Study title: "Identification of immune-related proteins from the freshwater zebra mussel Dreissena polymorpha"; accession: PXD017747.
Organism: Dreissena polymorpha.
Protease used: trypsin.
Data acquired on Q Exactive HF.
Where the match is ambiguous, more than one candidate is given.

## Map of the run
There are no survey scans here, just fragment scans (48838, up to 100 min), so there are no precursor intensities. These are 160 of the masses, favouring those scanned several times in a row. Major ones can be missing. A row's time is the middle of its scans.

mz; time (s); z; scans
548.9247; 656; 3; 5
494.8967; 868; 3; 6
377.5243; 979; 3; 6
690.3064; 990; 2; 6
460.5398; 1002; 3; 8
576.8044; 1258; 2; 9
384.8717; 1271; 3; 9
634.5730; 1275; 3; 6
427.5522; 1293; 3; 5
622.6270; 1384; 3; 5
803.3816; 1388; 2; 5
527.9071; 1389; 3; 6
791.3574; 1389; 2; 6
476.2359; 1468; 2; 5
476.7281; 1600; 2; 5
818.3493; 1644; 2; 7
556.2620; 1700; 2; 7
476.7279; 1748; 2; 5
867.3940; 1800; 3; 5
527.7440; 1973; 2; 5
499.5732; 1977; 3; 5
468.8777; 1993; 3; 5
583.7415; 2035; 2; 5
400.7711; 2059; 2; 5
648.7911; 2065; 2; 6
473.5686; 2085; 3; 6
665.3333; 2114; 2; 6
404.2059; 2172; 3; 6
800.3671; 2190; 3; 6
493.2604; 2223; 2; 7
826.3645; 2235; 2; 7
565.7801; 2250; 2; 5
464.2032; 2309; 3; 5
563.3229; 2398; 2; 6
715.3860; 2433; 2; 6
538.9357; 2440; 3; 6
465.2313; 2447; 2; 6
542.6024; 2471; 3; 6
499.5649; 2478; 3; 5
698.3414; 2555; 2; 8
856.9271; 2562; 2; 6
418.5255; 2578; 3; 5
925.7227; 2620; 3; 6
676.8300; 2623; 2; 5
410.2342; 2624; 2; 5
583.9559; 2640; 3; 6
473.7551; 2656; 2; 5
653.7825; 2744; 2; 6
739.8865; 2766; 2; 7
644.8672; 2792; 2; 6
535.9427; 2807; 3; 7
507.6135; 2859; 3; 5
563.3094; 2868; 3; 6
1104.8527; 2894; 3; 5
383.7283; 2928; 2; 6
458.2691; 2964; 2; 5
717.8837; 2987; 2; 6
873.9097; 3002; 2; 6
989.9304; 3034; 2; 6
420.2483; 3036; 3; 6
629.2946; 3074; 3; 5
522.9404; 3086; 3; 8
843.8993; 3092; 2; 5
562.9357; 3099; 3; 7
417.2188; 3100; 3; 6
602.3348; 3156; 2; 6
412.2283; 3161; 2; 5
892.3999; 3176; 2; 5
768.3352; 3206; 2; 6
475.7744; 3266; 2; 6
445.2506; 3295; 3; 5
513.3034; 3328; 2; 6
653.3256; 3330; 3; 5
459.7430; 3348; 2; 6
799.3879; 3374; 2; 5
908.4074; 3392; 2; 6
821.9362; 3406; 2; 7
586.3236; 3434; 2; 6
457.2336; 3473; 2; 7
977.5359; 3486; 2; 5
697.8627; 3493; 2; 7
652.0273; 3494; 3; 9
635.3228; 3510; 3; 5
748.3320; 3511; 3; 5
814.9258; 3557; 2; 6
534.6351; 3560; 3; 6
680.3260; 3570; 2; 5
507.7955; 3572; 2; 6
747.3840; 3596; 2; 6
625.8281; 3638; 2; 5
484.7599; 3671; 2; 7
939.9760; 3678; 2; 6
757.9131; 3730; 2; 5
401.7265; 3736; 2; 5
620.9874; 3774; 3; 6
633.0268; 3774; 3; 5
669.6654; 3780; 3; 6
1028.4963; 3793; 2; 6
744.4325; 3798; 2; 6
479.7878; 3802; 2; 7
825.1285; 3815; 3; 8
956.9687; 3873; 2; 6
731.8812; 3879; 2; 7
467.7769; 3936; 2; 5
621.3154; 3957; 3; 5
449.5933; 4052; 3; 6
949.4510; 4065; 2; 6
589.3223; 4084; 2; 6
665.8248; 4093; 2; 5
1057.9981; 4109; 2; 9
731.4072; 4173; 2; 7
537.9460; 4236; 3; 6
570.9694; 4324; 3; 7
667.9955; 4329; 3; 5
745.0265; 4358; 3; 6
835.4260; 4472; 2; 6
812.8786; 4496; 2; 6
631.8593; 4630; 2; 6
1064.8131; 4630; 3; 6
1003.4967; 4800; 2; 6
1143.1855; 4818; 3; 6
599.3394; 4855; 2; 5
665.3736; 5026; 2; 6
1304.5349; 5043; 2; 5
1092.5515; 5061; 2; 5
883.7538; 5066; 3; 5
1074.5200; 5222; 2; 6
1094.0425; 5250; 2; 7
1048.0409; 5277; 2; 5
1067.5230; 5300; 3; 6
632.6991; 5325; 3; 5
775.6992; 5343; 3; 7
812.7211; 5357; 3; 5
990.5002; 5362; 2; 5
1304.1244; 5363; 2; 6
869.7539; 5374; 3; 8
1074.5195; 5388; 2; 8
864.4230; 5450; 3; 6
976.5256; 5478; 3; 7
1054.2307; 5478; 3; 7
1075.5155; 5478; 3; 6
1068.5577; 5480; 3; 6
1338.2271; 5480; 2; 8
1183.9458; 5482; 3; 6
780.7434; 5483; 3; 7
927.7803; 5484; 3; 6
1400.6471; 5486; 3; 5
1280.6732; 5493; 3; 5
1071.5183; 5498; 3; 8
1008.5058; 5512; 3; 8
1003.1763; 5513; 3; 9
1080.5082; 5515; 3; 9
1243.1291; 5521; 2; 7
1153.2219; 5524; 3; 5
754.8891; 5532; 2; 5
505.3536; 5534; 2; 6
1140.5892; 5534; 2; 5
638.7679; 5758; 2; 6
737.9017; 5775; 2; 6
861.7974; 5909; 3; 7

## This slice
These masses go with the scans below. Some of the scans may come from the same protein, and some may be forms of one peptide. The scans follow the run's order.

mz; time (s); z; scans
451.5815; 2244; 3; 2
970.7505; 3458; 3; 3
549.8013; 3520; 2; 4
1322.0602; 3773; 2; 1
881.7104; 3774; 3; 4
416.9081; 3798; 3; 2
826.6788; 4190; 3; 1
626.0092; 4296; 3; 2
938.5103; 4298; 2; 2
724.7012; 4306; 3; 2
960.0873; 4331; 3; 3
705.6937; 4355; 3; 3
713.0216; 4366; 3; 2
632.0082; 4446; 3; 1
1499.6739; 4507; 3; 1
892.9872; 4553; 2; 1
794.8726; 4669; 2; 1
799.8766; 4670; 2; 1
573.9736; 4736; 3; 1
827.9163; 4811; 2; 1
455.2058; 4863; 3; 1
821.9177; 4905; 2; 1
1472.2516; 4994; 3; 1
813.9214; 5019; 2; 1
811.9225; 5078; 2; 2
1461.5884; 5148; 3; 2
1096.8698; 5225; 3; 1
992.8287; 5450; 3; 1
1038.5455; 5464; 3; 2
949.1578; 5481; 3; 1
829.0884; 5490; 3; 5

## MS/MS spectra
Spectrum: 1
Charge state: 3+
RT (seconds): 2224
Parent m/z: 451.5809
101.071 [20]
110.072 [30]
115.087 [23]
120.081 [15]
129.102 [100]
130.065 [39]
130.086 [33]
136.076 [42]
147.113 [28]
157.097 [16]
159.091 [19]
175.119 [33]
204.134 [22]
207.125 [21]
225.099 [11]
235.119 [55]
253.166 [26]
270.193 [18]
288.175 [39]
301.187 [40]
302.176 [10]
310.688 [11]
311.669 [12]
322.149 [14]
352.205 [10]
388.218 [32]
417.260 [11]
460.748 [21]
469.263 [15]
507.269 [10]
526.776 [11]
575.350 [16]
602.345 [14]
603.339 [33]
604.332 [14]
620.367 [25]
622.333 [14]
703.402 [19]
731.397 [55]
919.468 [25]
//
Ions assigned: imm. Q (101.07) | imm. H (110.07) | imm. F (120.08) | y1-H2O+ (129.10) | y1-NH3+ (130.09) | y1+ (147.11) | imm. W (159.09) | y2+ (204.13) | int. PH-CO (207.13) | int. HS (225.10) | int. PH (235.12) | b2-NH3+ (253.17) | b2+ (270.19) | y3+ (301.19) | b4++ (302.18) | y6++ (311.67) | int. PHS (322.15) | y4+ (388.22) | b3+ (417.26) | y5-H2O+ (507.27) | b8++ (526.78) | b4+ (603.34) | y6+ (622.33) | a5+ (703.40) | b5+ (731.40)
Putative peptide: LRFWQPHSPGK (very high)

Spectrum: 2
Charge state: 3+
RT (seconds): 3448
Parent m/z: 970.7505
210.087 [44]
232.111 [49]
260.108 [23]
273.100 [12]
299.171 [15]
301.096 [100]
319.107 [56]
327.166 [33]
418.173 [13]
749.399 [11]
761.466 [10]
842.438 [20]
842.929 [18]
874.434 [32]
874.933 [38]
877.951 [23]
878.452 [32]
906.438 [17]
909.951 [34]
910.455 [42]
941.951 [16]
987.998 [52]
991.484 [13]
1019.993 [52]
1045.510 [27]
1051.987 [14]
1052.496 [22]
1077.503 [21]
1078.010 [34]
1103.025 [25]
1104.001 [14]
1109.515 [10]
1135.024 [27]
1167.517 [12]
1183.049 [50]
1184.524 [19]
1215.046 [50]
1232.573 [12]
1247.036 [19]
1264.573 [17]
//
Ions assigned: b3-H2O+ (301.10) | b3+ (319.11) | b4+ (418.17) | y15-CH4SO++ (874.43) | y15-CH4SO++ M+1 (874.93) | y15++ (906.44) | y16-CH4SO++ (909.95) | y16-CH4SO++ M+1 (910.46) | y16++ (941.95) | y18-CH4SO++ (1019.99) | y18++ (1051.99) | y18++ M+1 (1052.50) | y19-CH4SO++ (1077.50) | y19-CH4SO++ M+1 (1078.01) | y19++ (1109.52) | y21++ (1247.04)
Putative peptide: GTC(cam)VC(cam)DDGYAGEYC(cam)VASRPLPM(ox)M(ox)LR (high)

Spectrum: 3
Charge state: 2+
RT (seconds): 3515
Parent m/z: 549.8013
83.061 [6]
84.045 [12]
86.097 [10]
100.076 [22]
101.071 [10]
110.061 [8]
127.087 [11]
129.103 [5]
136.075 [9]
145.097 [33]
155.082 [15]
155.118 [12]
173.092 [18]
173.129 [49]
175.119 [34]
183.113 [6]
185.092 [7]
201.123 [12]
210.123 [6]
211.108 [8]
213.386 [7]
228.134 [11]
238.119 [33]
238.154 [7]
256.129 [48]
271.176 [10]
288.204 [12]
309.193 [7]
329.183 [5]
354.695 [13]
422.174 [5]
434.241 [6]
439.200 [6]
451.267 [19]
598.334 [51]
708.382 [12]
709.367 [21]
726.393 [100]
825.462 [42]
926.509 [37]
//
Ions assigned: imm. Q-NH3 (84.05) | imm. L/I (86.10) | imm. Q (101.07) | imm. Y (136.08) | a2+ (145.10) | b2-H2O+ (155.08) | b2+ (173.09) | int. TV-CO (173.13) | y1+ (175.12) | int. TV-H2O (183.11) | int. TV (201.12) | int. VQ (228.13) | b3-H2O+ (256.13) | y2-NH3+ (271.18) | y2+ (288.20) | int. TVQ (329.18) | y3-NH3+ (434.24) | int. QFY (439.20) | y3+ (451.27) | y4+ (598.33) | y5-NH3+ (709.37) | y5+ (726.39) | y6+ (825.46) | y7+ (926.51)
Putative peptide: ATTVQFYLR (very high)

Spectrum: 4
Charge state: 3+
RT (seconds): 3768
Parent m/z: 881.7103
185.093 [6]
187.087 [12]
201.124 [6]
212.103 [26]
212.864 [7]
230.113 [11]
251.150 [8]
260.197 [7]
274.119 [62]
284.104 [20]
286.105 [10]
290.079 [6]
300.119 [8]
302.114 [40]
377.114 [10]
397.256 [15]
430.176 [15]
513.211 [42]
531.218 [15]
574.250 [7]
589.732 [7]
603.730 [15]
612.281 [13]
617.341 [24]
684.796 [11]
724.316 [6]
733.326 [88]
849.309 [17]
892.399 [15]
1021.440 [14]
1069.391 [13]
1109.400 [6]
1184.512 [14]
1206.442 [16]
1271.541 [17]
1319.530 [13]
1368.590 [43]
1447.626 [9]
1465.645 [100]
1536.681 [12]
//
Ions assigned: int. PS (185.09) | int. TV (201.12) | int. QT-H2O (212.10) | int. QT (230.11) | int. HL (251.15) | y2+ (260.20) | a2+ (274.12) | b2-H2O+ (284.10) | int. EC(cam) (290.08) | b2+ (302.11) | int. SEC(cam) (377.11) | y3+ (397.26) | b3+ (430.18) | b4-H2O+ (513.21) | b4+ (531.22) | int. PPSYE (574.25) | b5-H2O+ (612.28) | y5+ (617.34) | y11++ (684.80) | y12-H2O++ (724.32) | y12++ (733.33) | y7+ (892.40) | y8+ (1021.44) | y9+ (1184.51) | y10+ (1271.54) | y11+ (1368.59) | y12-H2O+ (1447.63) | y12+ (1465.65) | y13+ (1536.68)
Putative peptide: DWQTVTSEC(cam)APPSYEC(cam)DGYHLK (very high)

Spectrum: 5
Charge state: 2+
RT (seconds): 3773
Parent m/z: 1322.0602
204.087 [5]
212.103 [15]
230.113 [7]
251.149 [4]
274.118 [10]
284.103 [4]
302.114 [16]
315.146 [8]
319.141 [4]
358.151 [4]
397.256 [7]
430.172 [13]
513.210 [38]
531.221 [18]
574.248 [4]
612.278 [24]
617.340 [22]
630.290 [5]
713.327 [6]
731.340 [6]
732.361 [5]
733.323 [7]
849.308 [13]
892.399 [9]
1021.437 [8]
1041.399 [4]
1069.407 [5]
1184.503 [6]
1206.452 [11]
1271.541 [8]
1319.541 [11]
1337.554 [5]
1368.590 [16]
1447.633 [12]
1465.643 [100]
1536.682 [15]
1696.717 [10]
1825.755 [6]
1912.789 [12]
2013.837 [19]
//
The same neutral mass as scan 4, in a different charge state and at about the same time. Recurring here: that scan's y7+, y8+, y9+, y10+, y11+, y12+, y12++ and y13+.
Ions assigned: int. QT-H2O (212.10) | int. QT (230.11) | int. HL (251.15) | a2+ (274.12) | b2-H2O+ (284.10) | b2+ (302.11) | int. WQ (315.15) | int. GYH (358.15) | y3+ (397.26) | b3+ (430.17) | b4-H2O+ (513.21) | b4+ (531.22) | int. PPSYE (574.25) | b5-H2O+ (612.28) | y5+ (617.34) | b5+ (630.29) | b6-H2O+ (713.33) | b6+ (731.34) | y6+ (732.36) | y12++ (733.32) | y7+ (892.40) | y8+ (1021.44) | y9+ (1184.50) | y10+ (1271.54) | y11+ (1368.59) | y12-H2O+ (1447.63) | y12+ (1465.64) | y13+ (1536.68) | y14+ (1696.72) | y15+ (1825.76) | y16+ (1912.79) | y17+ (2013.84)
Putative peptide: DWQTVTSEC(cam)APPSYEC(cam)DGYHLK (very high)

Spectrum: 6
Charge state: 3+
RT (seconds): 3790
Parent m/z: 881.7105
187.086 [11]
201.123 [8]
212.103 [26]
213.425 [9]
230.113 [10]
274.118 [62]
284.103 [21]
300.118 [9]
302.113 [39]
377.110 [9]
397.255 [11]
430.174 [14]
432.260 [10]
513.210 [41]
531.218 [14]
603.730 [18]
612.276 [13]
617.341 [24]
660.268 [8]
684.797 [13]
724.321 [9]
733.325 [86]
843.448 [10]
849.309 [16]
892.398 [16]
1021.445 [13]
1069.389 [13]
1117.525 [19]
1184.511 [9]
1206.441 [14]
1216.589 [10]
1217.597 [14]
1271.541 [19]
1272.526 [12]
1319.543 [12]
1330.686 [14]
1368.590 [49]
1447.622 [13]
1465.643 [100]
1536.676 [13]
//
The same precursor as scan 4 and at about the same time. Recurring here: that scan's y8+, y9+, y10+, y11+, y11++, y12+, y12++ and y13+.
Ions assigned: int. TV (201.12) | int. QT-H2O (212.10) | int. QT (230.11) | a2+ (274.12) | b2-H2O+ (284.10) | b2+ (302.11) | int. SEC(cam) (377.11) | y3+ (397.26) | b3+ (430.17) | b4-H2O+ (513.21) | b4+ (531.22) | b5-H2O+ (612.28) | y5+ (617.34) | y11++ (684.80) | y12-H2O++ (724.32) | y12++ (733.33) | y7+ (892.40) | y8+ (1021.45) | y9+ (1184.51) | y10+ (1271.54) | y11+ (1368.59) | y12-H2O+ (1447.62) | y12+ (1465.64) | y13+ (1536.68)
Putative peptide: DWQTVTSEC(cam)APPSYEC(cam)DGYHLK (very high)

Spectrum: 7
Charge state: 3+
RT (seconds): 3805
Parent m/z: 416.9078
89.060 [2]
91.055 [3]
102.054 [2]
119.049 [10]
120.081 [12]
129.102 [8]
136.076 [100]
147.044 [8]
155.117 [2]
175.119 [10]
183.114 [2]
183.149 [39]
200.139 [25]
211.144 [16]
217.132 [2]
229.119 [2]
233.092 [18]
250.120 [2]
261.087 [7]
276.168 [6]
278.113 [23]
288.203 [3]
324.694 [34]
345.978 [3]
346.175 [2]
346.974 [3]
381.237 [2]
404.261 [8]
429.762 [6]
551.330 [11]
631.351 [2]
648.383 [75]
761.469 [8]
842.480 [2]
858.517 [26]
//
Ions assigned: imm. F (120.08) | imm. Y (136.08) | y1+ (175.12) | int. IP-CO (183.15) | int. IP (211.14) | a2+ (250.12) | b2-NH3+ (261.09) | y2+ (276.17) | b2+ (278.11) | y5++ (324.69) | y6++ (381.24) | y3+ (404.26) | y7++ (429.76) | y4+ (551.33) | y5-NH3+ (631.35) | y5+ (648.38) | y6+ (761.47) | y7+ (858.52)
Putative peptide: YNIPLPFKTR (very high)

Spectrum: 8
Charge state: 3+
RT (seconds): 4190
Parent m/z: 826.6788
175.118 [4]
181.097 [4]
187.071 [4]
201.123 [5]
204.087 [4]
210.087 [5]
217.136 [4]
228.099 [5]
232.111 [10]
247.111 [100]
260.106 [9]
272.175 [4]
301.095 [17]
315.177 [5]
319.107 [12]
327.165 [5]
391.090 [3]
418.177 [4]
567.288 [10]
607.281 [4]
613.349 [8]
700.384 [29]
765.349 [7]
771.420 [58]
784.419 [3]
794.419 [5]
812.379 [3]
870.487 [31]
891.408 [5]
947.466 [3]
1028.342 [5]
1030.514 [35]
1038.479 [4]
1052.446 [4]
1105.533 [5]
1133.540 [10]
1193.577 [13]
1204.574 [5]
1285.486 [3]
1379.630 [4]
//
Ions assigned: int. GE (187.07) | int. C(cam)V-CO (232.11) | y2+ (247.11) | int. C(cam)V (260.11) | b3-H2O+ (301.10) | int. ASR (315.18) | b3+ (319.11) | int. C(cam)DD (391.09) | b4+ (418.18) | y5+ (613.35) | y6+ (700.38) | y7+ (771.42) | y8+ (870.49) | b9+ (1028.34) | y9+ (1030.51) | y10+ (1193.58) | y12+ (1379.63)
Putative peptide: GTC(cam)VC(cam)DDGYAGEYC(cam)VASRPLPM (very high)

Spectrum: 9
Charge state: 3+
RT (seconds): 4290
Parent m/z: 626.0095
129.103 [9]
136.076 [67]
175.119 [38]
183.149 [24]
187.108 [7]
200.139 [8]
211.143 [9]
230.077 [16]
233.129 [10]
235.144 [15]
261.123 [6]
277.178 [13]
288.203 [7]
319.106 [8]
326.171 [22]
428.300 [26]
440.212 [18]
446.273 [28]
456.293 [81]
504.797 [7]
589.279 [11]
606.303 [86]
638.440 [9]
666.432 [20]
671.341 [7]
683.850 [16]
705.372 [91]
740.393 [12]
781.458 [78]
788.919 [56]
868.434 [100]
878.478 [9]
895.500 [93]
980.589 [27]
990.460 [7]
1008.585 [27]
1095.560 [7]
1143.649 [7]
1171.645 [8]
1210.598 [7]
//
Ions assigned: imm. Y (136.08) | y1+ (175.12) | int. IP-CO (183.15) | int. VS (187.11) | int. IP (211.14) | int. DN (230.08) | b5++ (277.18) | y2+ (288.20) | int. C(cam)GT (319.11) | int. PLD (326.17) | a4+ (428.30) | int. PLDN (440.21) | y4+ (446.27) | b4+ (456.29) | b9++ (504.80) | y5-NH3+ (589.28) | y5+ (606.30) | a6+ (638.44) | b6+ (666.43) | y6+ (705.37) | b7+ (781.46) | y7+ (868.43) | b8-NH3+ (878.48) | b8+ (895.50) | a9+ (980.59) | b9+ (1008.59) | y9+ (1095.56) | a10+ (1143.65) | b10+ (1171.65) | y10+ (1210.60)
Putative peptide: RVSIPLDNLYVC(cam)GTLR (very high)

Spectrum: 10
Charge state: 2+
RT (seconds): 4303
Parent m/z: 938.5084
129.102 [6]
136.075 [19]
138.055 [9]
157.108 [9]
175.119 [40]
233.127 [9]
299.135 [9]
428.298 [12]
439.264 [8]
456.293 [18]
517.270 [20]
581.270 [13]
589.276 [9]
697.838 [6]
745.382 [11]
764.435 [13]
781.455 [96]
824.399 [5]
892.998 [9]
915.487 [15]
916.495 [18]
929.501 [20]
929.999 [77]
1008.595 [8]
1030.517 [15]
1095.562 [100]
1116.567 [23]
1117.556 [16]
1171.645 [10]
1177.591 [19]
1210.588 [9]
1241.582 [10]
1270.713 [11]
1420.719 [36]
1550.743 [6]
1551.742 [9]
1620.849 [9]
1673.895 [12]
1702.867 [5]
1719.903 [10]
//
Same neutral mass as scan 9, in a different charge state and at about the same time. The peaks in common include that scan's b4+, b7+, b10+, y1+, y9+ and y10+.
Ions assigned: imm. Y (136.08) | y1-H2O+ (157.11) | y1+ (175.12) | a4+ (428.30) | b4-NH3+ (439.26) | b4+ (456.29) | y5-NH3+ (589.28) | b7-NH3+ (764.44) | b7+ (781.46) | precursor-H2O++ (929.50) | precursor-NH3++ (930.00) | y9+ (1095.56) | b10+ (1171.65) | y10+ (1210.59) | b11+ (1270.71) | y12+ (1420.72) | y14+ (1620.85) | y15-NH3+ (1702.87) | y15+ (1719.90)
Putative peptide: RVSIPLDNLYVC(cam)GTLR (very high)

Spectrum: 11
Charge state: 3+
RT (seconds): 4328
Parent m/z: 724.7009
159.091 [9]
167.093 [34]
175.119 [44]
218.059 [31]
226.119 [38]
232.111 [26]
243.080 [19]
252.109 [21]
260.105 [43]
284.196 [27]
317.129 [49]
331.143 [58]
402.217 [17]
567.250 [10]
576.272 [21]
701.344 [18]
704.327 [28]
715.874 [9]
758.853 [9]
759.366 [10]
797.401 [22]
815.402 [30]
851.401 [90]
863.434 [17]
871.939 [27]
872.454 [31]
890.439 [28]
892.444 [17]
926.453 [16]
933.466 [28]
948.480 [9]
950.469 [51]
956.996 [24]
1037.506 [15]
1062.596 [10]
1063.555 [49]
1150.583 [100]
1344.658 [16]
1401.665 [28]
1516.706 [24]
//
Ions assigned: y1+ (175.12) | int. C(cam)G (218.06) | a2+ (232.11) | int. GH(cam) (252.11) | b2+ (260.11) | int. GLL (284.20) | b3+ (317.13) | int. C(cam)GL (331.14) | y5+ (576.27) | y12++ (701.34) | y6+ (704.33) | y13++ (758.85) | y14++ (815.40) | y7+ (851.40) | y15-NH3++ (863.43) | y15++ (871.94) | b17-NH3++ (926.45) | y17-NH3++ (948.48) | y8+ (950.47) | y17++ (957.00) | y9+ (1063.56) | y10+ (1150.58) | y11+ (1344.66) | y12+ (1401.67) | y13+ (1516.71)
Putative peptide: VC(cam)GLLLDGH(cam)SLVFQNTGER (high)

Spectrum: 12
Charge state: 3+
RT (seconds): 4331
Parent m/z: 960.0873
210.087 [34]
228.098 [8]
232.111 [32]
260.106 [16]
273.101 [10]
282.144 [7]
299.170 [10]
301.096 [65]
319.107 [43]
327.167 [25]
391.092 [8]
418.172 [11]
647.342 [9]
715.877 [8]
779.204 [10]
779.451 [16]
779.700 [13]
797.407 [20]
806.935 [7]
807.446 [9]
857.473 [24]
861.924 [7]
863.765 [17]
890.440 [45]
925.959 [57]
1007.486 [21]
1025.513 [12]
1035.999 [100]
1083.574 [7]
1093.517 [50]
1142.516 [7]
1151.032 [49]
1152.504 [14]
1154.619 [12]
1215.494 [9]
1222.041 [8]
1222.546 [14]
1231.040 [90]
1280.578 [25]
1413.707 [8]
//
Against scan 2, this peptide measures about 31.99 Da lighter. Shared peaks include that scan's b3+ and b4+. Moved by the same mass, divided by the ion's charge: scan 2's y15++ to 890.44, y16++ to 925.96, y18++ to 1036.00, y19++ to 1093.52, y21++ to 1231.04.
Ions assigned: int. C(cam)V-CO (232.11) | int. C(cam)V (260.11) | b3-H2O+ (301.10) | b3+ (319.11) | int. C(cam)DD (391.09) | b4+ (418.17) | y5+ (647.34) | y12++ (715.88) | y13++ (797.41) | y7+ (857.47) | y14++ (861.92) | y15++ (890.44) | y16++ (925.96) | y17++ (1007.49) | y18++ (1036.00) | y9-NH3+ (1083.57) | y19++ (1093.52) | y20-NH3++ (1142.52) | y20++ (1151.03) | y10-NH3+ (1154.62) | y21-H2O++ (1222.04) | y21-H2O++ M+1 (1222.55) | y21++ (1231.04) | y22++ (1280.58) | y12-NH3+ (1413.71)
Putative peptide: GTC(cam)VC(cam)DDGYAGEYC(cam)VASRPLPMMLR (very high)

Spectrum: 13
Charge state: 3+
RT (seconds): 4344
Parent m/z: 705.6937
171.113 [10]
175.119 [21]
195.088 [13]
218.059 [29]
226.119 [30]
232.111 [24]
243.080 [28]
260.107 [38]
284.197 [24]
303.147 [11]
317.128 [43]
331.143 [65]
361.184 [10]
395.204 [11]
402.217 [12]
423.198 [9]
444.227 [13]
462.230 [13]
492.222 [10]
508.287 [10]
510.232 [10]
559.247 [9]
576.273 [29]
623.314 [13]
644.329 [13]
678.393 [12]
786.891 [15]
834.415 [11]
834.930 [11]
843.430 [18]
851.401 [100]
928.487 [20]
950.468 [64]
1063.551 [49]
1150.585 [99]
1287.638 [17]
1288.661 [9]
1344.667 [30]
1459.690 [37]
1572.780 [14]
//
Against scan 11, this peptide measures about 57.02 Da lighter. Shared peaks include scan 11's b2+, b3+, y1+, y5+, y7+, y8+, y9+ and y10+. Moved by the same mass, divided by the ion's charge: scan 11's y11+ to 1287.64, y12+ to 1344.67, y13+ to 1459.69, y14++ to 786.89, y15++ to 843.43.
Ions assigned: int. GL (171.11) | y1+ (175.12) | int. GH (195.09) | int. C(cam)G (218.06) | a2+ (232.11) | b2+ (260.11) | int. GLL (284.20) | b3+ (317.13) | int. C(cam)GL (331.14) | y3+ (361.18) | int. GHSL (395.20) | int. LDGH (423.20) | int. C(cam)GLL (444.23) | y4+ (462.23) | y5-NH3+ (559.25) | y5+ (576.27) | y11++ (644.33) | y14++ (786.89) | y15++ (843.43) | y7+ (851.40) | y17++ (928.49) | y8+ (950.47) | y9+ (1063.55) | y10+ (1150.59) | y11+ (1287.64) | y12+ (1344.67) | y13+ (1459.69) | y14+ (1572.78)
Putative peptide: VC(cam)GLLLDGHSLVFQNTGER (very high)

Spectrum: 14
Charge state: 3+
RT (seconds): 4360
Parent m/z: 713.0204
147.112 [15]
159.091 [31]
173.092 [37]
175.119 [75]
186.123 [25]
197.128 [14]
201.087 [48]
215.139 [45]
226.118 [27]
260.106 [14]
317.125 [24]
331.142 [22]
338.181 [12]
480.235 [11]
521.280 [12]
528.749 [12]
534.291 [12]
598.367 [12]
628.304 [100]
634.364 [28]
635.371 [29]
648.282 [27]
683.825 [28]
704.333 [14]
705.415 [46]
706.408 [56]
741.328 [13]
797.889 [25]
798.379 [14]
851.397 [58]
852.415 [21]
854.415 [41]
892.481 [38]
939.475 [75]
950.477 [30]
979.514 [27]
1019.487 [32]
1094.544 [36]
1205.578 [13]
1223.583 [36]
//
Relative to scan 13, this peptide measures about 21.98 Da heavier. Recurring here: scan 13's b2+, b3+, y1+, y7+ and y8+. Shifted by that mass, divided by the ion's charge: that scan's y14++ to 797.89, y15++ to 854.42, y17++ to 939.48.
Ions assigned: y1+ (175.12) | b2+ (260.11) | b3+ (317.13) | int. C(cam)GL (331.14) | int. HSL (338.18) | b10-H2O++ (528.75) | y6+ (704.33) | y13++ (741.33) | y14++ (797.89) | y7+ (851.40) | y15++ (854.42) | y17++ (939.48) | y8+ (950.48) | y18++ (1019.49)
Putative peptide: VC(cam)GLLLDGHSLVFQNTGER with a sodium ion in place of a proton (+21.982 Da); the site is not settled (high)

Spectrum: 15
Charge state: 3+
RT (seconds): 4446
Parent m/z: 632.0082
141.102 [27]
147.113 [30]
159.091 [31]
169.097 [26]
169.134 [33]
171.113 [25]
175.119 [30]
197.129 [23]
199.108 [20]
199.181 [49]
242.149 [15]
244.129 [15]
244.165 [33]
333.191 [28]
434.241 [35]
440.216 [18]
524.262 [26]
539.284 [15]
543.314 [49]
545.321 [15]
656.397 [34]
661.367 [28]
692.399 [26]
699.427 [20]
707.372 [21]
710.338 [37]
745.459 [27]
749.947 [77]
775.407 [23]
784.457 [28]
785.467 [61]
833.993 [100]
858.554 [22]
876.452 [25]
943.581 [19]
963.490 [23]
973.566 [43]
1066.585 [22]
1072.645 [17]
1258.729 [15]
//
Ions assigned: y1+ (147.11) | imm. W (159.09) | b2+ (244.13) | y2+ (333.19) | y3+ (434.24) | b5+ (543.31) | b6+ (656.40) | y6+ (661.37) | y7+ (775.41) | b7+ (784.46) | y8+ (876.45) | y9+ (963.49)
Putative peptide: KDSVLLQFSTNGGITWK (very high)
Probable co-eluting peptide: VPVQDVSVVDLTVRLEK (3+, m/z 632.70): b2+ (197.13) | b5+ (539.28) | y6+ (745.46) | y8+ (973.57) | y11+ (1258.73)

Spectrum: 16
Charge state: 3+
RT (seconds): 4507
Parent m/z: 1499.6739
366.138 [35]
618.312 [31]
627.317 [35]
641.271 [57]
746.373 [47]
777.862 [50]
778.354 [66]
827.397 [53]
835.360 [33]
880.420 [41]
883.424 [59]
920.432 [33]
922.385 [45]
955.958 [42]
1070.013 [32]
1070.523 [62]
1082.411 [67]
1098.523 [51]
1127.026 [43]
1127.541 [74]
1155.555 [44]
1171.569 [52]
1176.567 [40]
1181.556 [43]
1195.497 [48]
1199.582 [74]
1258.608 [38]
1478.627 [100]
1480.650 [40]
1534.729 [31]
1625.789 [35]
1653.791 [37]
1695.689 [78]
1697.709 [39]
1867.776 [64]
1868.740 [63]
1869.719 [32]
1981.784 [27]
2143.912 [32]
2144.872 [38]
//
Ions assigned: b4+ (618.31) | y5+ (641.27) | b5+ (746.37) | b13++ (777.86) | b14++ (827.40) | y7+ (835.36) | b6+ (883.42) | b15++ (920.43) | y8+ (922.39) | b16++ (955.96) | b18++ (1070.01) | a8+ (1070.52) | y9+ (1082.41) | b8+ (1098.52) | b19++ (1127.03) | a9+ (1171.57) | b20++ (1176.57) | b9-H2O+ (1181.56) | y10+ (1195.50) | b9+ (1199.58) | y12+ (1478.63) | a14+ (1625.79) | b14+ (1653.79) | y14+ (1695.69)
Putative peptide: FRWQQHSQTPSGNVWALDNVYLGDGC(cam)PWLC(cam)SGHGYC(cam)NK at M+2 (very high)

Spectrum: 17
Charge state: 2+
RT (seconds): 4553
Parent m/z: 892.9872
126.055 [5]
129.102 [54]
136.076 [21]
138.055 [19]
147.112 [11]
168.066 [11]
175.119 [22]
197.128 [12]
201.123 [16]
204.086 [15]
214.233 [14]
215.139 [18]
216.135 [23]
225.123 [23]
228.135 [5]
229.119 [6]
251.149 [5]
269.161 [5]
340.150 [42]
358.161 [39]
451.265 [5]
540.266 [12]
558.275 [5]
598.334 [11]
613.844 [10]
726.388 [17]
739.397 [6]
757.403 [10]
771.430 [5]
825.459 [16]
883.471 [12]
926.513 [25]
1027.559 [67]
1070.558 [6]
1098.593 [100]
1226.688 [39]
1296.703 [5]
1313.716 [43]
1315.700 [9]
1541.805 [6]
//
Ions assigned: imm. Y (136.08) | y1+ (175.12) | int. LS (201.12) | a2+ (215.14) | int. SK (216.14) | b2-H2O+ (225.12) | int. VQ (228.14) | int. LD (229.12) | b3-H2O+ (340.15) | b3+ (358.16) | y3+ (451.27) | b5-H2O+ (540.27) | b5+ (558.28) | y4+ (598.33) | y10++ (613.84) | y5+ (726.39) | b7-H2O+ (739.40) | b7+ (757.40) | y13++ (771.43) | y6+ (825.46) | precursor-H2O++ (883.47) | y7+ (926.51) | y8+ (1027.56) | y9+ (1098.59) | y10+ (1226.69) | y11-NH3+ (1296.70) | y11+ (1313.72) | b12-H2O+ (1315.70) | y13+ (1541.81)
Putative peptide: ELDLSKATTVQFYLR at M+1 (very high)

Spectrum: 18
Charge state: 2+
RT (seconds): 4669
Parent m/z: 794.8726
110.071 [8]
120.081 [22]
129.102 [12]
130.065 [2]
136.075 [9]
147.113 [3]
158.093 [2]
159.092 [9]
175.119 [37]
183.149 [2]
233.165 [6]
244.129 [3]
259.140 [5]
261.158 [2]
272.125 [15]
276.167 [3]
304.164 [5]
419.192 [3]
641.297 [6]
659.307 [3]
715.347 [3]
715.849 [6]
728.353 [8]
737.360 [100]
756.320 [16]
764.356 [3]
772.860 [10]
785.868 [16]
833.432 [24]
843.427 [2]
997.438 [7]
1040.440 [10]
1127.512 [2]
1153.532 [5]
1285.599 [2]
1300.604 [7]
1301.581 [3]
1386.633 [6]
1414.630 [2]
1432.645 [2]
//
Ions assigned: imm. F (120.08) | y1-NH3+ (158.09) | imm. W (159.09) | y1+ (175.12) | int. FL-CO (233.17) | a3+ (244.13) | y2-NH3+ (259.14) | int. FL (261.16) | b3+ (272.13) | y2+ (276.17) | int. GVF (304.16) | b4+ (419.19) | y11++ (659.31) | y13-H2O++ (728.35) | y13++ (737.36) | b7+ (756.32) | precursor-H2O++ (785.87) | y7+ (833.43) | y9-NH3+ (1040.44) | b11+ (1127.51) | y10-NH3+ (1153.53) | y11-NH3+ (1300.60) | a13+ (1386.63) | b13+ (1414.63)
Putative peptide: DGVFLSDVNTGWTR and a sodium ion in place of a proton (+21.982 Da), position not fixed by the fragments (high)

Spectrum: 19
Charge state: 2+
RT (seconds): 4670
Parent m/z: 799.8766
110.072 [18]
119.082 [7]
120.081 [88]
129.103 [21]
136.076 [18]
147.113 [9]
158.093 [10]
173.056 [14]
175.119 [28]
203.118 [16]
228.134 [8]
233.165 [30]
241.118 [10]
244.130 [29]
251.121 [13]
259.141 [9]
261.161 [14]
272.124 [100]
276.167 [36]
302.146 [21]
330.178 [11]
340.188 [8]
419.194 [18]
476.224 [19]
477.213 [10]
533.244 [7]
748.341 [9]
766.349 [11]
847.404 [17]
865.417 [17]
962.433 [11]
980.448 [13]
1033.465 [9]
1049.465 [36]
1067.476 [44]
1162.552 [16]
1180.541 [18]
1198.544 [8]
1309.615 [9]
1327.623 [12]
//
Relative to scan 18, this peptide measures about 10.01 Da heavier. Shared peaks include that scan's b3+, b4+, y1+ and y2+.
Ions assigned: imm. F (120.08) | y1-NH3+ (158.09) | b2+ (173.06) | y1+ (175.12) | int. FL-CO (233.17) | a3+ (244.13) | y2-NH3+ (259.14) | int. FL (261.16) | b3+ (272.12) | y2+ (276.17) | b4+ (419.19) | y3-H2O+ (476.22) | y3-NH3+ (477.21) | y4-H2O+ (533.24) | y6-H2O+ (748.34) | y6+ (766.35) | y7-H2O+ (847.40) | y7+ (865.42) | y8-H2O+ (962.43) | y8+ (980.45) | y9-H2O+ (1049.47) | y9+ (1067.48) | y10-H2O+ (1162.55) | y11-H2O+ (1309.62) | y11+ (1327.62)
Putative peptide: DGVFLSDVNTGW(diox)TR (high)

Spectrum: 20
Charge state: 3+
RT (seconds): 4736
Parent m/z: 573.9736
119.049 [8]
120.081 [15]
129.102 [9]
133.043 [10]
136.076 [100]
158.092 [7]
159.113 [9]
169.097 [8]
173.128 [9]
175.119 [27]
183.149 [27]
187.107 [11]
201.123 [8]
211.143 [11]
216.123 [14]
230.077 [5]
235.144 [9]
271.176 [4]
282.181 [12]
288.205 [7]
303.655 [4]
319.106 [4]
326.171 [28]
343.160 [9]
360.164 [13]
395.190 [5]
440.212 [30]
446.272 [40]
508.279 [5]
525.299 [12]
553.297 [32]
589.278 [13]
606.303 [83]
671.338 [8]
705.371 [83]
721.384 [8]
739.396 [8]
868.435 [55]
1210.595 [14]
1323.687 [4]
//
Relative to scan 9, the neutral mass is about 156.11 Da lighter. Shared peaks include scan 9's y1+, y2+, y4+, y5+, y6+, y7+ and y10+. Moved by the same mass: that scan's b8+ to 739.40 (b7+ here).
Ions assigned: imm. C(cam) (133.04) | imm. Y (136.08) | y1-NH3+ (158.09) | a2+ (159.11) | b2-H2O+ (169.10) | int. SI-CO (173.13) | y1+ (175.12) | int. IP-CO (183.15) | b2+ (187.11) | int. SI (201.12) | int. IP (211.14) | int. DN (230.08) | y2-NH3+ (271.18) | b3-H2O+ (282.18) | y2+ (288.21) | y5++ (303.66) | int. C(cam)GT (319.11) | int. PLD (326.17) | int. LDN (343.16) | int. PLDN (440.21) | y4+ (446.27) | int. PLDNL (553.30) | y5-NH3+ (589.28) | y5+ (606.30) | y6+ (705.37) | b7-H2O+ (721.38) | b7+ (739.40) | y7+ (868.44) | y10+ (1210.60)
Putative peptide: VSIPLDNLYVC(cam)GTLR (very high)

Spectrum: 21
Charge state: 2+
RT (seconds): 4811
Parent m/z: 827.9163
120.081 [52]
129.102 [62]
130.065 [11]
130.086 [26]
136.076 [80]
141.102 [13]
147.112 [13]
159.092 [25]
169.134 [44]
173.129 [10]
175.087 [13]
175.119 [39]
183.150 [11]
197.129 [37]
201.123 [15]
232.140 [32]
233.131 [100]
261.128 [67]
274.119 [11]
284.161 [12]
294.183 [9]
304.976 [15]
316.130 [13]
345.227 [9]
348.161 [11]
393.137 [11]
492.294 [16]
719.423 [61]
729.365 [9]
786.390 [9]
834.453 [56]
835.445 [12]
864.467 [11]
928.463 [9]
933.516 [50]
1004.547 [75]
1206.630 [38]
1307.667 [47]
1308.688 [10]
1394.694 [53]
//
Ions assigned: imm. F (120.08) | imm. W (159.09) | int. LS-CO (173.13) | y1+ (175.12) | b2-CH4SO+ (197.13) | int. LS (201.12) | y2+ (232.14) | a2+ (233.13) | b2+ (261.13) | int. W(ox)A (274.12) | b3-CH4SO+ (284.16) | y3+ (345.23) | b3+ (348.16) | y4+ (492.29) | y6+ (719.42) | y7+ (834.45) | y8+ (933.52) | y9+ (1004.55) | y10+ (1206.63) | y11+ (1307.67) | y12+ (1394.69)
Putative peptide: M(ox)LSTW(ox)AVDNLFIGR (high)

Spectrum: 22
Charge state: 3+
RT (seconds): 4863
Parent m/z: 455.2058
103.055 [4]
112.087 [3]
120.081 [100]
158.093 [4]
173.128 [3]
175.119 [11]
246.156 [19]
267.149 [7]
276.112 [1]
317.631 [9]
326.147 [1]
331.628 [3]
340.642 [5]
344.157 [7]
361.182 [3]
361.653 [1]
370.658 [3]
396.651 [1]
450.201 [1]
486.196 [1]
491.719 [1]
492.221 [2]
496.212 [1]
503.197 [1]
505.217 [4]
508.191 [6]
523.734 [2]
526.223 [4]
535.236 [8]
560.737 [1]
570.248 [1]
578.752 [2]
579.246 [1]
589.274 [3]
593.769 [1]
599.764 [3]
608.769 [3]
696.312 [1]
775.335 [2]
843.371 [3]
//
Ions assigned: imm. R-NH3 (112.09) | imm. F (120.08) | y1-NH3+ (158.09) | y1+ (175.12) | y2+ (246.16) | a2+ (267.15) | y3-NH3+ (344.16) | y3+ (361.18) | y8++ (491.72) | y4+ (492.22) | y9++ (535.24) | y5+ (589.27) | y10-H2O++ (599.76) | y10++ (608.77) | b6+ (775.34)
Putative peptide: FFSIELPMDAR + a calcium ion in place of two protons (+37.947 Da) (site open) (high)

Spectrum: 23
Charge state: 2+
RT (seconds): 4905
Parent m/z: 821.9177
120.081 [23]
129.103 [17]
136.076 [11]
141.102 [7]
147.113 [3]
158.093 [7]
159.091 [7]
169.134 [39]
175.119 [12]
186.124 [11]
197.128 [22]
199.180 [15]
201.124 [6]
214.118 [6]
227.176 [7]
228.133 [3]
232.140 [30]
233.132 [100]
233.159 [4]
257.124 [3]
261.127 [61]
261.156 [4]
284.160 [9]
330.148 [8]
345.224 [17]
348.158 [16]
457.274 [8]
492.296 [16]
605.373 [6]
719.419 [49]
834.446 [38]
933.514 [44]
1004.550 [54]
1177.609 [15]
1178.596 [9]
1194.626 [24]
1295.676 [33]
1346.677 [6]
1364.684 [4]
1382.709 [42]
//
Compared with scan 21, this peptide measures about 12.00 Da lighter. Shared peaks include scan 21's y1+, y2+, y3+, y4+, y6+, y7+, y8+ and y9+. Shifted by that mass: that scan's y10+ to 1194.63, y11+ to 1295.68, y12+ to 1382.71.
Ions assigned: imm. F (120.08) | y1-NH3+ (158.09) | imm. W (159.09) | y1+ (175.12) | b2-CH4SO+ (197.13) | int. LS (201.12) | int. NL (228.13) | y2+ (232.14) | a2+ (233.13) | b2+ (261.13) | b3-CH4SO+ (284.16) | b3-H2O+ (330.15) | y3+ (345.22) | b3+ (348.16) | y4+ (492.30) | y5+ (605.37) | y6+ (719.42) | y7+ (834.45) | y8+ (933.51) | y9+ (1004.55) | y10-NH3+ (1177.61) | y10+ (1194.63) | y11+ (1295.68) | y12-H2O+ (1364.68) | y12+ (1382.71)
Putative peptide: M(ox)LSTW(kyn)AVDNLFIGR (high)

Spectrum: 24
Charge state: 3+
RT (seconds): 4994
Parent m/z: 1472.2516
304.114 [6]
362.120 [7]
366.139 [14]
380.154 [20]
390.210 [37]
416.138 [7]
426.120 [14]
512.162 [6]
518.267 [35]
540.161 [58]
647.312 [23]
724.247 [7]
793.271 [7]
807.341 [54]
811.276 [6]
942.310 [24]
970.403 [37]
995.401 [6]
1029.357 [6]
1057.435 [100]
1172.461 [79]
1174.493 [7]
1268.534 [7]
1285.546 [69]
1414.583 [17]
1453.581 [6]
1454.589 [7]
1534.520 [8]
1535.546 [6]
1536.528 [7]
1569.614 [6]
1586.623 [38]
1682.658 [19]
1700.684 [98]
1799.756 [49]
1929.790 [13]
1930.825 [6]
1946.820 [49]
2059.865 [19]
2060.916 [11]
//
Ions assigned: int. TSD (304.11) | b3-CH4SO+ (362.12) | y3+ (390.21) | int. NDGE (416.14) | b3+ (426.12) | a4+ (512.16) | y4+ (518.27) | b4+ (540.16) | y5+ (647.31) | b6+ (724.25) | b7-H2O+ (793.27) | y6+ (807.34) | b7+ (811.28) | b8+ (942.31) | y7+ (970.40) | b9+ (1029.36) | y8+ (1057.44) | y9+ (1172.46) | y10-NH3+ (1268.53) | y10+ (1285.55) | y11+ (1414.58) | y12-H2O+ (1453.58) | y12-NH3+ (1454.59) | b13+ (1534.52) | y13-NH3+ (1569.61) | y13+ (1586.62) | y14-H2O+ (1682.66) | y14+ (1700.68) | y15+ (1799.76) | y16-NH3+ (1929.79) | y16+ (1946.82) | y17+ (2059.87)
Putative peptide: M(ox)M(ox)MNPSSMSDNFESGTSDTSWLFVNDGELDSYC(cam)EQNTR (low); alternatively M(ox)MM(ox)NPSSMSDNFESGTSDTSWLFVNDGELDSYC(cam)EQNTR (very low); alternatively MM(ox)M(ox)NPSSMSDNFESGTSDTSWLFVNDGELDSYC(cam)EQNTR (very low)

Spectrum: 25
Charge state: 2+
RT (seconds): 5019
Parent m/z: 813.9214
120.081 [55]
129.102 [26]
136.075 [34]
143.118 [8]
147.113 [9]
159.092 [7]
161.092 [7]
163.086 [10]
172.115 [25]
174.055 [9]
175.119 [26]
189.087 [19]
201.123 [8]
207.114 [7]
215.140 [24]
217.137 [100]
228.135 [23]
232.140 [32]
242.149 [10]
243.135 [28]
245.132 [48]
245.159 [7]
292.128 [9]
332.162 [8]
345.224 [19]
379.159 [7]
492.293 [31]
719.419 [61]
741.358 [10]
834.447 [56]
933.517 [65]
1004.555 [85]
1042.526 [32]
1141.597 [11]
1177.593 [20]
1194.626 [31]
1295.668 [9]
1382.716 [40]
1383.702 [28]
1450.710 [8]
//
Compared with scan 23, this peptide measures about 15.99 Da lighter. Recurring here: that scan's y4+, y6+, y7+, y8+, y9+, y10+, y11+ and y12+. Shifted by that mass: scan 23's b2+ to 245.13, b3+ to 332.16.
Ions assigned: imm. F (120.08) | imm. W (159.09) | int. ST-CO (161.09) | y1+ (175.12) | int. ST (189.09) | int. LS (201.12) | a2+ (217.14) | int. NL (228.14) | y2+ (232.14) | b2+ (245.13) | int. TW(kyn) (292.13) | b3+ (332.16) | y3+ (345.22) | int. STW(kyn) (379.16) | y4+ (492.29) | y6+ (719.42) | y7+ (834.45) | y8+ (933.52) | y9+ (1004.56) | y10-NH3+ (1177.59) | y10+ (1194.63) | y11+ (1295.67) | y12+ (1382.72)
Putative peptide: MLSTW(kyn)AVDNLFIGR (high)

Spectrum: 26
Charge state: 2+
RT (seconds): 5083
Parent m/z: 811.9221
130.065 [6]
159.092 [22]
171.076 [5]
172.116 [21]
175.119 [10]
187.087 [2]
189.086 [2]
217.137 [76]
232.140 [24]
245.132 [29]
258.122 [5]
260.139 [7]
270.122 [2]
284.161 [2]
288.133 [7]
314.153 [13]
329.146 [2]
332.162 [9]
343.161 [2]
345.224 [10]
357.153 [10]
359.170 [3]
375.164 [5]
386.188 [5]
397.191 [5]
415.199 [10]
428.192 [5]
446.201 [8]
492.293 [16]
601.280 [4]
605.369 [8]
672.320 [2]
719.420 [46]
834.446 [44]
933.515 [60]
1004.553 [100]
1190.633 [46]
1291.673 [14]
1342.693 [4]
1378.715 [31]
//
Compared with scan 25, this peptide measures about 4.00 Da lighter. Shared peaks include scan 25's y1+, y2+, y3+, y4+, y6+, y7+, y8+ and y9+. Shifted by that mass: scan 25's y10+ to 1190.63, y11+ to 1291.67, y12+ to 1378.72.
Ions assigned: imm. W (159.09) | int. ST-H2O (171.08) | y1+ (175.12) | int. ST (189.09) | a2+ (217.14) | y2+ (232.14) | b2+ (245.13) | int. WA (258.12) | int. TW-CO (260.14) | int. TW-H2O (270.12) | int. TW (288.13) | b3-H2O+ (314.15) | int. VDN (329.15) | b3+ (332.16) | int. DNL (343.16) | y3+ (345.22) | int. STW-H2O (357.15) | int. TWA (359.17) | int. STW (375.16) | b4-H2O+ (415.20) | int. STWA (446.20) | y4+ (492.29) | b5-H2O+ (601.28) | b6-H2O+ (672.32) | y6+ (719.42) | y7+ (834.45) | y8+ (933.52) | y9+ (1004.55) | y10+ (1190.63) | y11+ (1291.67) | y12+ (1378.72)
Putative peptide: MLSTWAVDNLFIGR (very high)

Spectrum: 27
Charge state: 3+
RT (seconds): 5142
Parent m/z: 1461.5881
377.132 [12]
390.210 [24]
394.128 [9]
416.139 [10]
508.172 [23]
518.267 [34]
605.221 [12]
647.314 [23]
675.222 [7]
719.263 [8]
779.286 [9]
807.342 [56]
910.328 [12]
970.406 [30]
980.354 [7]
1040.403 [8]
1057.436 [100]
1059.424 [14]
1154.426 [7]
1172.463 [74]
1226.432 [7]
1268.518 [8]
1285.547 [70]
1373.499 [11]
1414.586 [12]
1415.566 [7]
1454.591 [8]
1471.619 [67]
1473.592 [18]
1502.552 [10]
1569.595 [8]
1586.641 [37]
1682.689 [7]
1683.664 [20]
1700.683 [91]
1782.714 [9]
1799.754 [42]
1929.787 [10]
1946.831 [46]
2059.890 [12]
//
Ions assigned: int. MMN (377.13) | y3+ (390.21) | b3+ (394.13) | int. NDGE (416.14) | b4+ (508.17) | y4+ (518.27) | b5+ (605.22) | y5+ (647.31) | b7+ (779.29) | y6+ (807.34) | b8+ (910.33) | y7+ (970.41) | y8-NH3+ (1040.40) | y8+ (1057.44) | y9+ (1172.46) | b11+ (1226.43) | y10-NH3+ (1268.52) | y10+ (1285.55) | b12+ (1373.50) | y11+ (1414.59) | y12-NH3+ (1454.59) | y12+ (1471.62) | b13+ (1502.55) | y13+ (1586.64) | y14-NH3+ (1683.66) | y14+ (1700.68) | y15-NH3+ (1782.71) | y15+ (1799.75) | y16-NH3+ (1929.79) | y16+ (1946.83) | y17+ (2059.89)
Putative peptide: MMMNPSSMSDNFESGTSDTSWLFVNDGELDSYC(cam)EQNTR (very high)

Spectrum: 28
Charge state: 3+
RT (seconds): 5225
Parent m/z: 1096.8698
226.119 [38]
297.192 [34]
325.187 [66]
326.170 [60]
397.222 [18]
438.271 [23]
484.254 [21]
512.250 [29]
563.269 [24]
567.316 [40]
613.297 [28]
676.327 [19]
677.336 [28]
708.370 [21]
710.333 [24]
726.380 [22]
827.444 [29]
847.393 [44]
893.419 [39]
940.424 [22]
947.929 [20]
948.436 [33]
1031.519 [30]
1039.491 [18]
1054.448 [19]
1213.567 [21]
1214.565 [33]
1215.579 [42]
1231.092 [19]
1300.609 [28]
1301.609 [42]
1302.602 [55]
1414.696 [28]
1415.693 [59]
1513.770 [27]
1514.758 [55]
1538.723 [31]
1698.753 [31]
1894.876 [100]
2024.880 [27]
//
Ions assigned: int. PGA (226.12) | int. PGAV (325.19) | b3+ (326.17) | int. PIW (397.22) | int. PGAVI (438.27) | a4+ (484.25) | b4+ (512.25) | y5+ (563.27) | int. PGAVIE (567.32) | b5+ (613.30) | b6-H2O+ (708.37) | y6+ (710.33) | b6+ (726.38) | b7+ (827.44) | y7+ (847.39) | y17++ (947.93) | y17++ M+1 (948.44) | y9+ (1031.52) | y23++ (1231.09) | y14+ (1538.72) | y15+ (1698.75) | y17+ (1894.88)
Putative peptide: DPIWTLTPGAVIEPVC(cam)GSTFDALHFTGEEK at M+1 (high)

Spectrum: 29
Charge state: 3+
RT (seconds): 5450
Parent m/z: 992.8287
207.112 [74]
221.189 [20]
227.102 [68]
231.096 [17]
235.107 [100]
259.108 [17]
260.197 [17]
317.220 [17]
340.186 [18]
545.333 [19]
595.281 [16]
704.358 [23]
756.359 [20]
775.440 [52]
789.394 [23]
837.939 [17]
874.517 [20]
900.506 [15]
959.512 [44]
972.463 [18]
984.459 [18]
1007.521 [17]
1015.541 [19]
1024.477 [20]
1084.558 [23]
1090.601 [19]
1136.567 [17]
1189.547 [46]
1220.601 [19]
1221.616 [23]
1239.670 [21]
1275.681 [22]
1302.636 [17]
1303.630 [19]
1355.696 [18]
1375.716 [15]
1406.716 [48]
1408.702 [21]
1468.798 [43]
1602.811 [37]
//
Ions assigned: int. LPE (340.19) | b11++ (595.28) | y7+ (756.36) | b7+ (789.39) | b9+ (959.51) | y9+ (984.46) | y20-H2O++ (1084.56) | b11+ (1189.55) | y11+ (1220.60) | b12+ (1302.64) | b12+ M+1 (1303.63)
Putative peptide: EGFRLADGLDDLPEILHVLDSFSSSNK at M+2 (high)

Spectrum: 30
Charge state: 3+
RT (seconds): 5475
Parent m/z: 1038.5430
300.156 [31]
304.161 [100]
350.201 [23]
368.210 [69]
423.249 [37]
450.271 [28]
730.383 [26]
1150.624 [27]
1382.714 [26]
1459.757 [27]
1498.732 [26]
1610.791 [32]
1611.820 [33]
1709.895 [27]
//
Ions assigned: b3+ (300.16) | y2+ (304.16) | y12+ (1382.71) | y14+ (1610.79) | y15+ (1709.90)
Putative peptide: LADGLDDLPEILHVLDSFSSSNKLLDER at M+2 (low)

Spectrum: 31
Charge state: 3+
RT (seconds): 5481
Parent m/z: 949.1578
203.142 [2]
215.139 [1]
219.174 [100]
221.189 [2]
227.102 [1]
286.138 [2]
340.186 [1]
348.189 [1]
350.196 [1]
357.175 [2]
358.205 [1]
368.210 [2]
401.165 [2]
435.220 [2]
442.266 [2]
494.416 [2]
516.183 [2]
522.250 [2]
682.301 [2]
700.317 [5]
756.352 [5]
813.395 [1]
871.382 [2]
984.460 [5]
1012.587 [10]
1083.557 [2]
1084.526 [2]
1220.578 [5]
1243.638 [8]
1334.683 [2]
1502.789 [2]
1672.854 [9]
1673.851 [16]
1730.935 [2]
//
Ions assigned: y3+ (348.19) | y4+ (435.22) | y5+ (522.25) | y7+ (756.35) | y8+ (871.38) | y9+ (984.46) | y11+ (1220.58) | y15+ (1672.85) | y15+ M+1 (1673.85)
Putative peptide: GFRLADGLDDLPEILHVLDSFSSSNK (high)

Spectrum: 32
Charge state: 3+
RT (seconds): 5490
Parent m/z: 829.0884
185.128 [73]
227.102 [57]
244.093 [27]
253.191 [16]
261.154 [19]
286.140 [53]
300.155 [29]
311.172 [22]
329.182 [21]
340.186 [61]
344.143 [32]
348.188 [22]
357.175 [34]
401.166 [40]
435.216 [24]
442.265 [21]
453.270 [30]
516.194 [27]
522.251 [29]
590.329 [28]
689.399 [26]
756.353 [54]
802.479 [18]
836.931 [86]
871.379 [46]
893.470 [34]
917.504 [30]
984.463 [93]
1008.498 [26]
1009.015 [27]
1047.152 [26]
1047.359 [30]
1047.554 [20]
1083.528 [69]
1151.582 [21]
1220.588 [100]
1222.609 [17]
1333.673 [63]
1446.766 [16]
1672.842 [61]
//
Against scan 31, the neutral mass is about 360.21 Da lighter. The peaks in common include scan 31's y3+, y4+, y5+, y7+, y8+, y9+, y11+ and y15+.
Ions assigned: b2+ (185.13) | int. PE (227.10) | int. ADG (244.09) | y2+ (261.15) | int. DGL (286.14) | b3+ (300.16) | a4+ (329.18) | int. LPE (340.19) | int. LDD (344.14) | y3+ (348.19) | b4+ (357.18) | int. DGLD (401.17) | y4+ (435.22) | int. LPEI (453.27) | y5+ (522.25) | int. PEILH (590.33) | int. PEILHV (689.40) | y7+ (756.35) | y15++ (836.93) | y8+ (871.38) | y16++ (893.47) | y9+ (984.46) | y18++ (1008.50) | y10+ (1083.53) | y11+ (1220.59) | y12+ (1333.67) | y13+ (1446.77) | y15+ (1672.84)
Putative peptide: LADGLDDLPEILHVLDSFSSSNK (very high)

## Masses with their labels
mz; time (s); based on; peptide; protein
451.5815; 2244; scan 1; LRFWQPHSPGK; Reelin (A0A9D4FR46)
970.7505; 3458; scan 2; GTC(cam)VC(cam)DDGYAGEYC(cam)VASRPLPM(ox)M(ox)LR; Reelin (A0A9D4FR46)
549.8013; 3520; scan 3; ATTVQFYLR; Reelin (A0A9D4FR46)
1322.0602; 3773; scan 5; DWQTVTSEC(cam)APPSYEC(cam)DGYHLK; Reelin (A0A9D4FR46)
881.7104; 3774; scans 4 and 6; DWQTVTSEC(cam)APPSYEC(cam)DGYHLK; Reelin (A0A9D4FR46)
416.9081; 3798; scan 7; YNIPLPFKTR; Reelin (A0A9D4FR46)
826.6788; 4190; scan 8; GTC(cam)VC(cam)DDGYAGEYC(cam)VASRPLPM; Reelin (A0A9D4FR46)
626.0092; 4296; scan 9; RVSIPLDNLYVC(cam)GTLR; Reelin (A0A9D4FR46)
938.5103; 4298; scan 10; RVSIPLDNLYVC(cam)GTLR; Reelin (A0A9D4FR46)
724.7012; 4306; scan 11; VC(cam)GLLLDGH(cam)SLVFQNTGER; Reelin (A0A9D4FR46)
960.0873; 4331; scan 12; GTC(cam)VC(cam)DDGYAGEYC(cam)VASRPLPMMLR; Reelin (A0A9D4FR46)
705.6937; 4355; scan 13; VC(cam)GLLLDGHSLVFQNTGER; Reelin (A0A9D4FR46)
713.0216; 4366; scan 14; VC(cam)GLLLDGHSLVFQNTGER, carrying a sodium ion in place of a proton (+21.982 Da) at an undetermined site; Reelin (A0A9D4FR46)
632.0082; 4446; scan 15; KDSVLLQFSTNGGITWK; Reelin (A0A9D4FR46)
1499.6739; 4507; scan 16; FRWQQHSQTPSGNVWALDNVYLGDGC(cam)PWLC(cam)SGHGYC(cam)NK at M+2; Reelin (A0A9D4FR46)
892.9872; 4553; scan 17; ELDLSKATTVQFYLR at M+1; Reelin (A0A9D4FR46)
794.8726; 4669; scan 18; DGVFLSDVNTGWTR, carrying a sodium ion in place of a proton (+21.982 Da) at an undetermined site; Reelin (A0A9D4FR46)
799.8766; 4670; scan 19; DGVFLSDVNTGW(diox)TR; Reelin (A0A9D4FR46)
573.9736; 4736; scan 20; VSIPLDNLYVC(cam)GTLR; Reelin (A0A9D4FR46)
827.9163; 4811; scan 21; M(ox)LSTW(ox)AVDNLFIGR; Reelin (A0A9D4FR46)
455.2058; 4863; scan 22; FFSIELPMDAR and a calcium ion in place of two protons (+37.947 Da), position not fixed by the fragments; Reelin (A0A9D4FR46)
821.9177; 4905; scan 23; M(ox)LSTW(kyn)AVDNLFIGR; Reelin (A0A9D4FR46)
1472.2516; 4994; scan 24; M(ox)M(ox)MNPSSMSDNFESGTSDTSWLFVNDGELDSYC(cam)EQNTR (site uncertain); Reelin (A0A9D4FR46)
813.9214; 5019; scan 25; MLSTW(kyn)AVDNLFIGR; Reelin (A0A9D4FR46)
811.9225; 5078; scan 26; MLSTWAVDNLFIGR; Reelin (A0A9D4FR46)
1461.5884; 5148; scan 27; MMMNPSSMSDNFESGTSDTSWLFVNDGELDSYC(cam)EQNTR; Reelin (A0A9D4FR46)
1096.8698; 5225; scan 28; DPIWTLTPGAVIEPVC(cam)GSTFDALHFTGEEK at M+1; Reelin (A0A9D4FR46)
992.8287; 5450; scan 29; EGFRLADGLDDLPEILHVLDSFSSSNK at M+2; Reelin (A0A9D4FR46)
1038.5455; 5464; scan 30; LADGLDDLPEILHVLDSFSSSNKLLDER at M+2 (uncertain); Reelin (A0A9D4FR46), if the peptide is right
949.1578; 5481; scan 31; GFRLADGLDDLPEILHVLDSFSSSNK; Reelin (A0A9D4FR46)
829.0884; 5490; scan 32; LADGLDDLPEILHVLDSFSSSNK; Reelin (A0A9D4FR46)

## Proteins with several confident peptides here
- Scans 1, 2, 3, 4, 5, 6, 7, 8, 9, 10, 11, 12, 13, 14, 15, 16, 17, 18, 19, 20, 21, 22, 23, 24, 25, 26, 27, 28, 29, 31 and 32: 20 peptides of Reelin (DPMN_131701, A0A9D4FR46). These scans cover residues 492-513, 542-604, 679-695, 710-720, 726-788, 890-905, 972-998, 1016-1034, 1040-1054, 1155-1184 and 1252-1275 of its 2271 residues. Scan 30 may belong here too.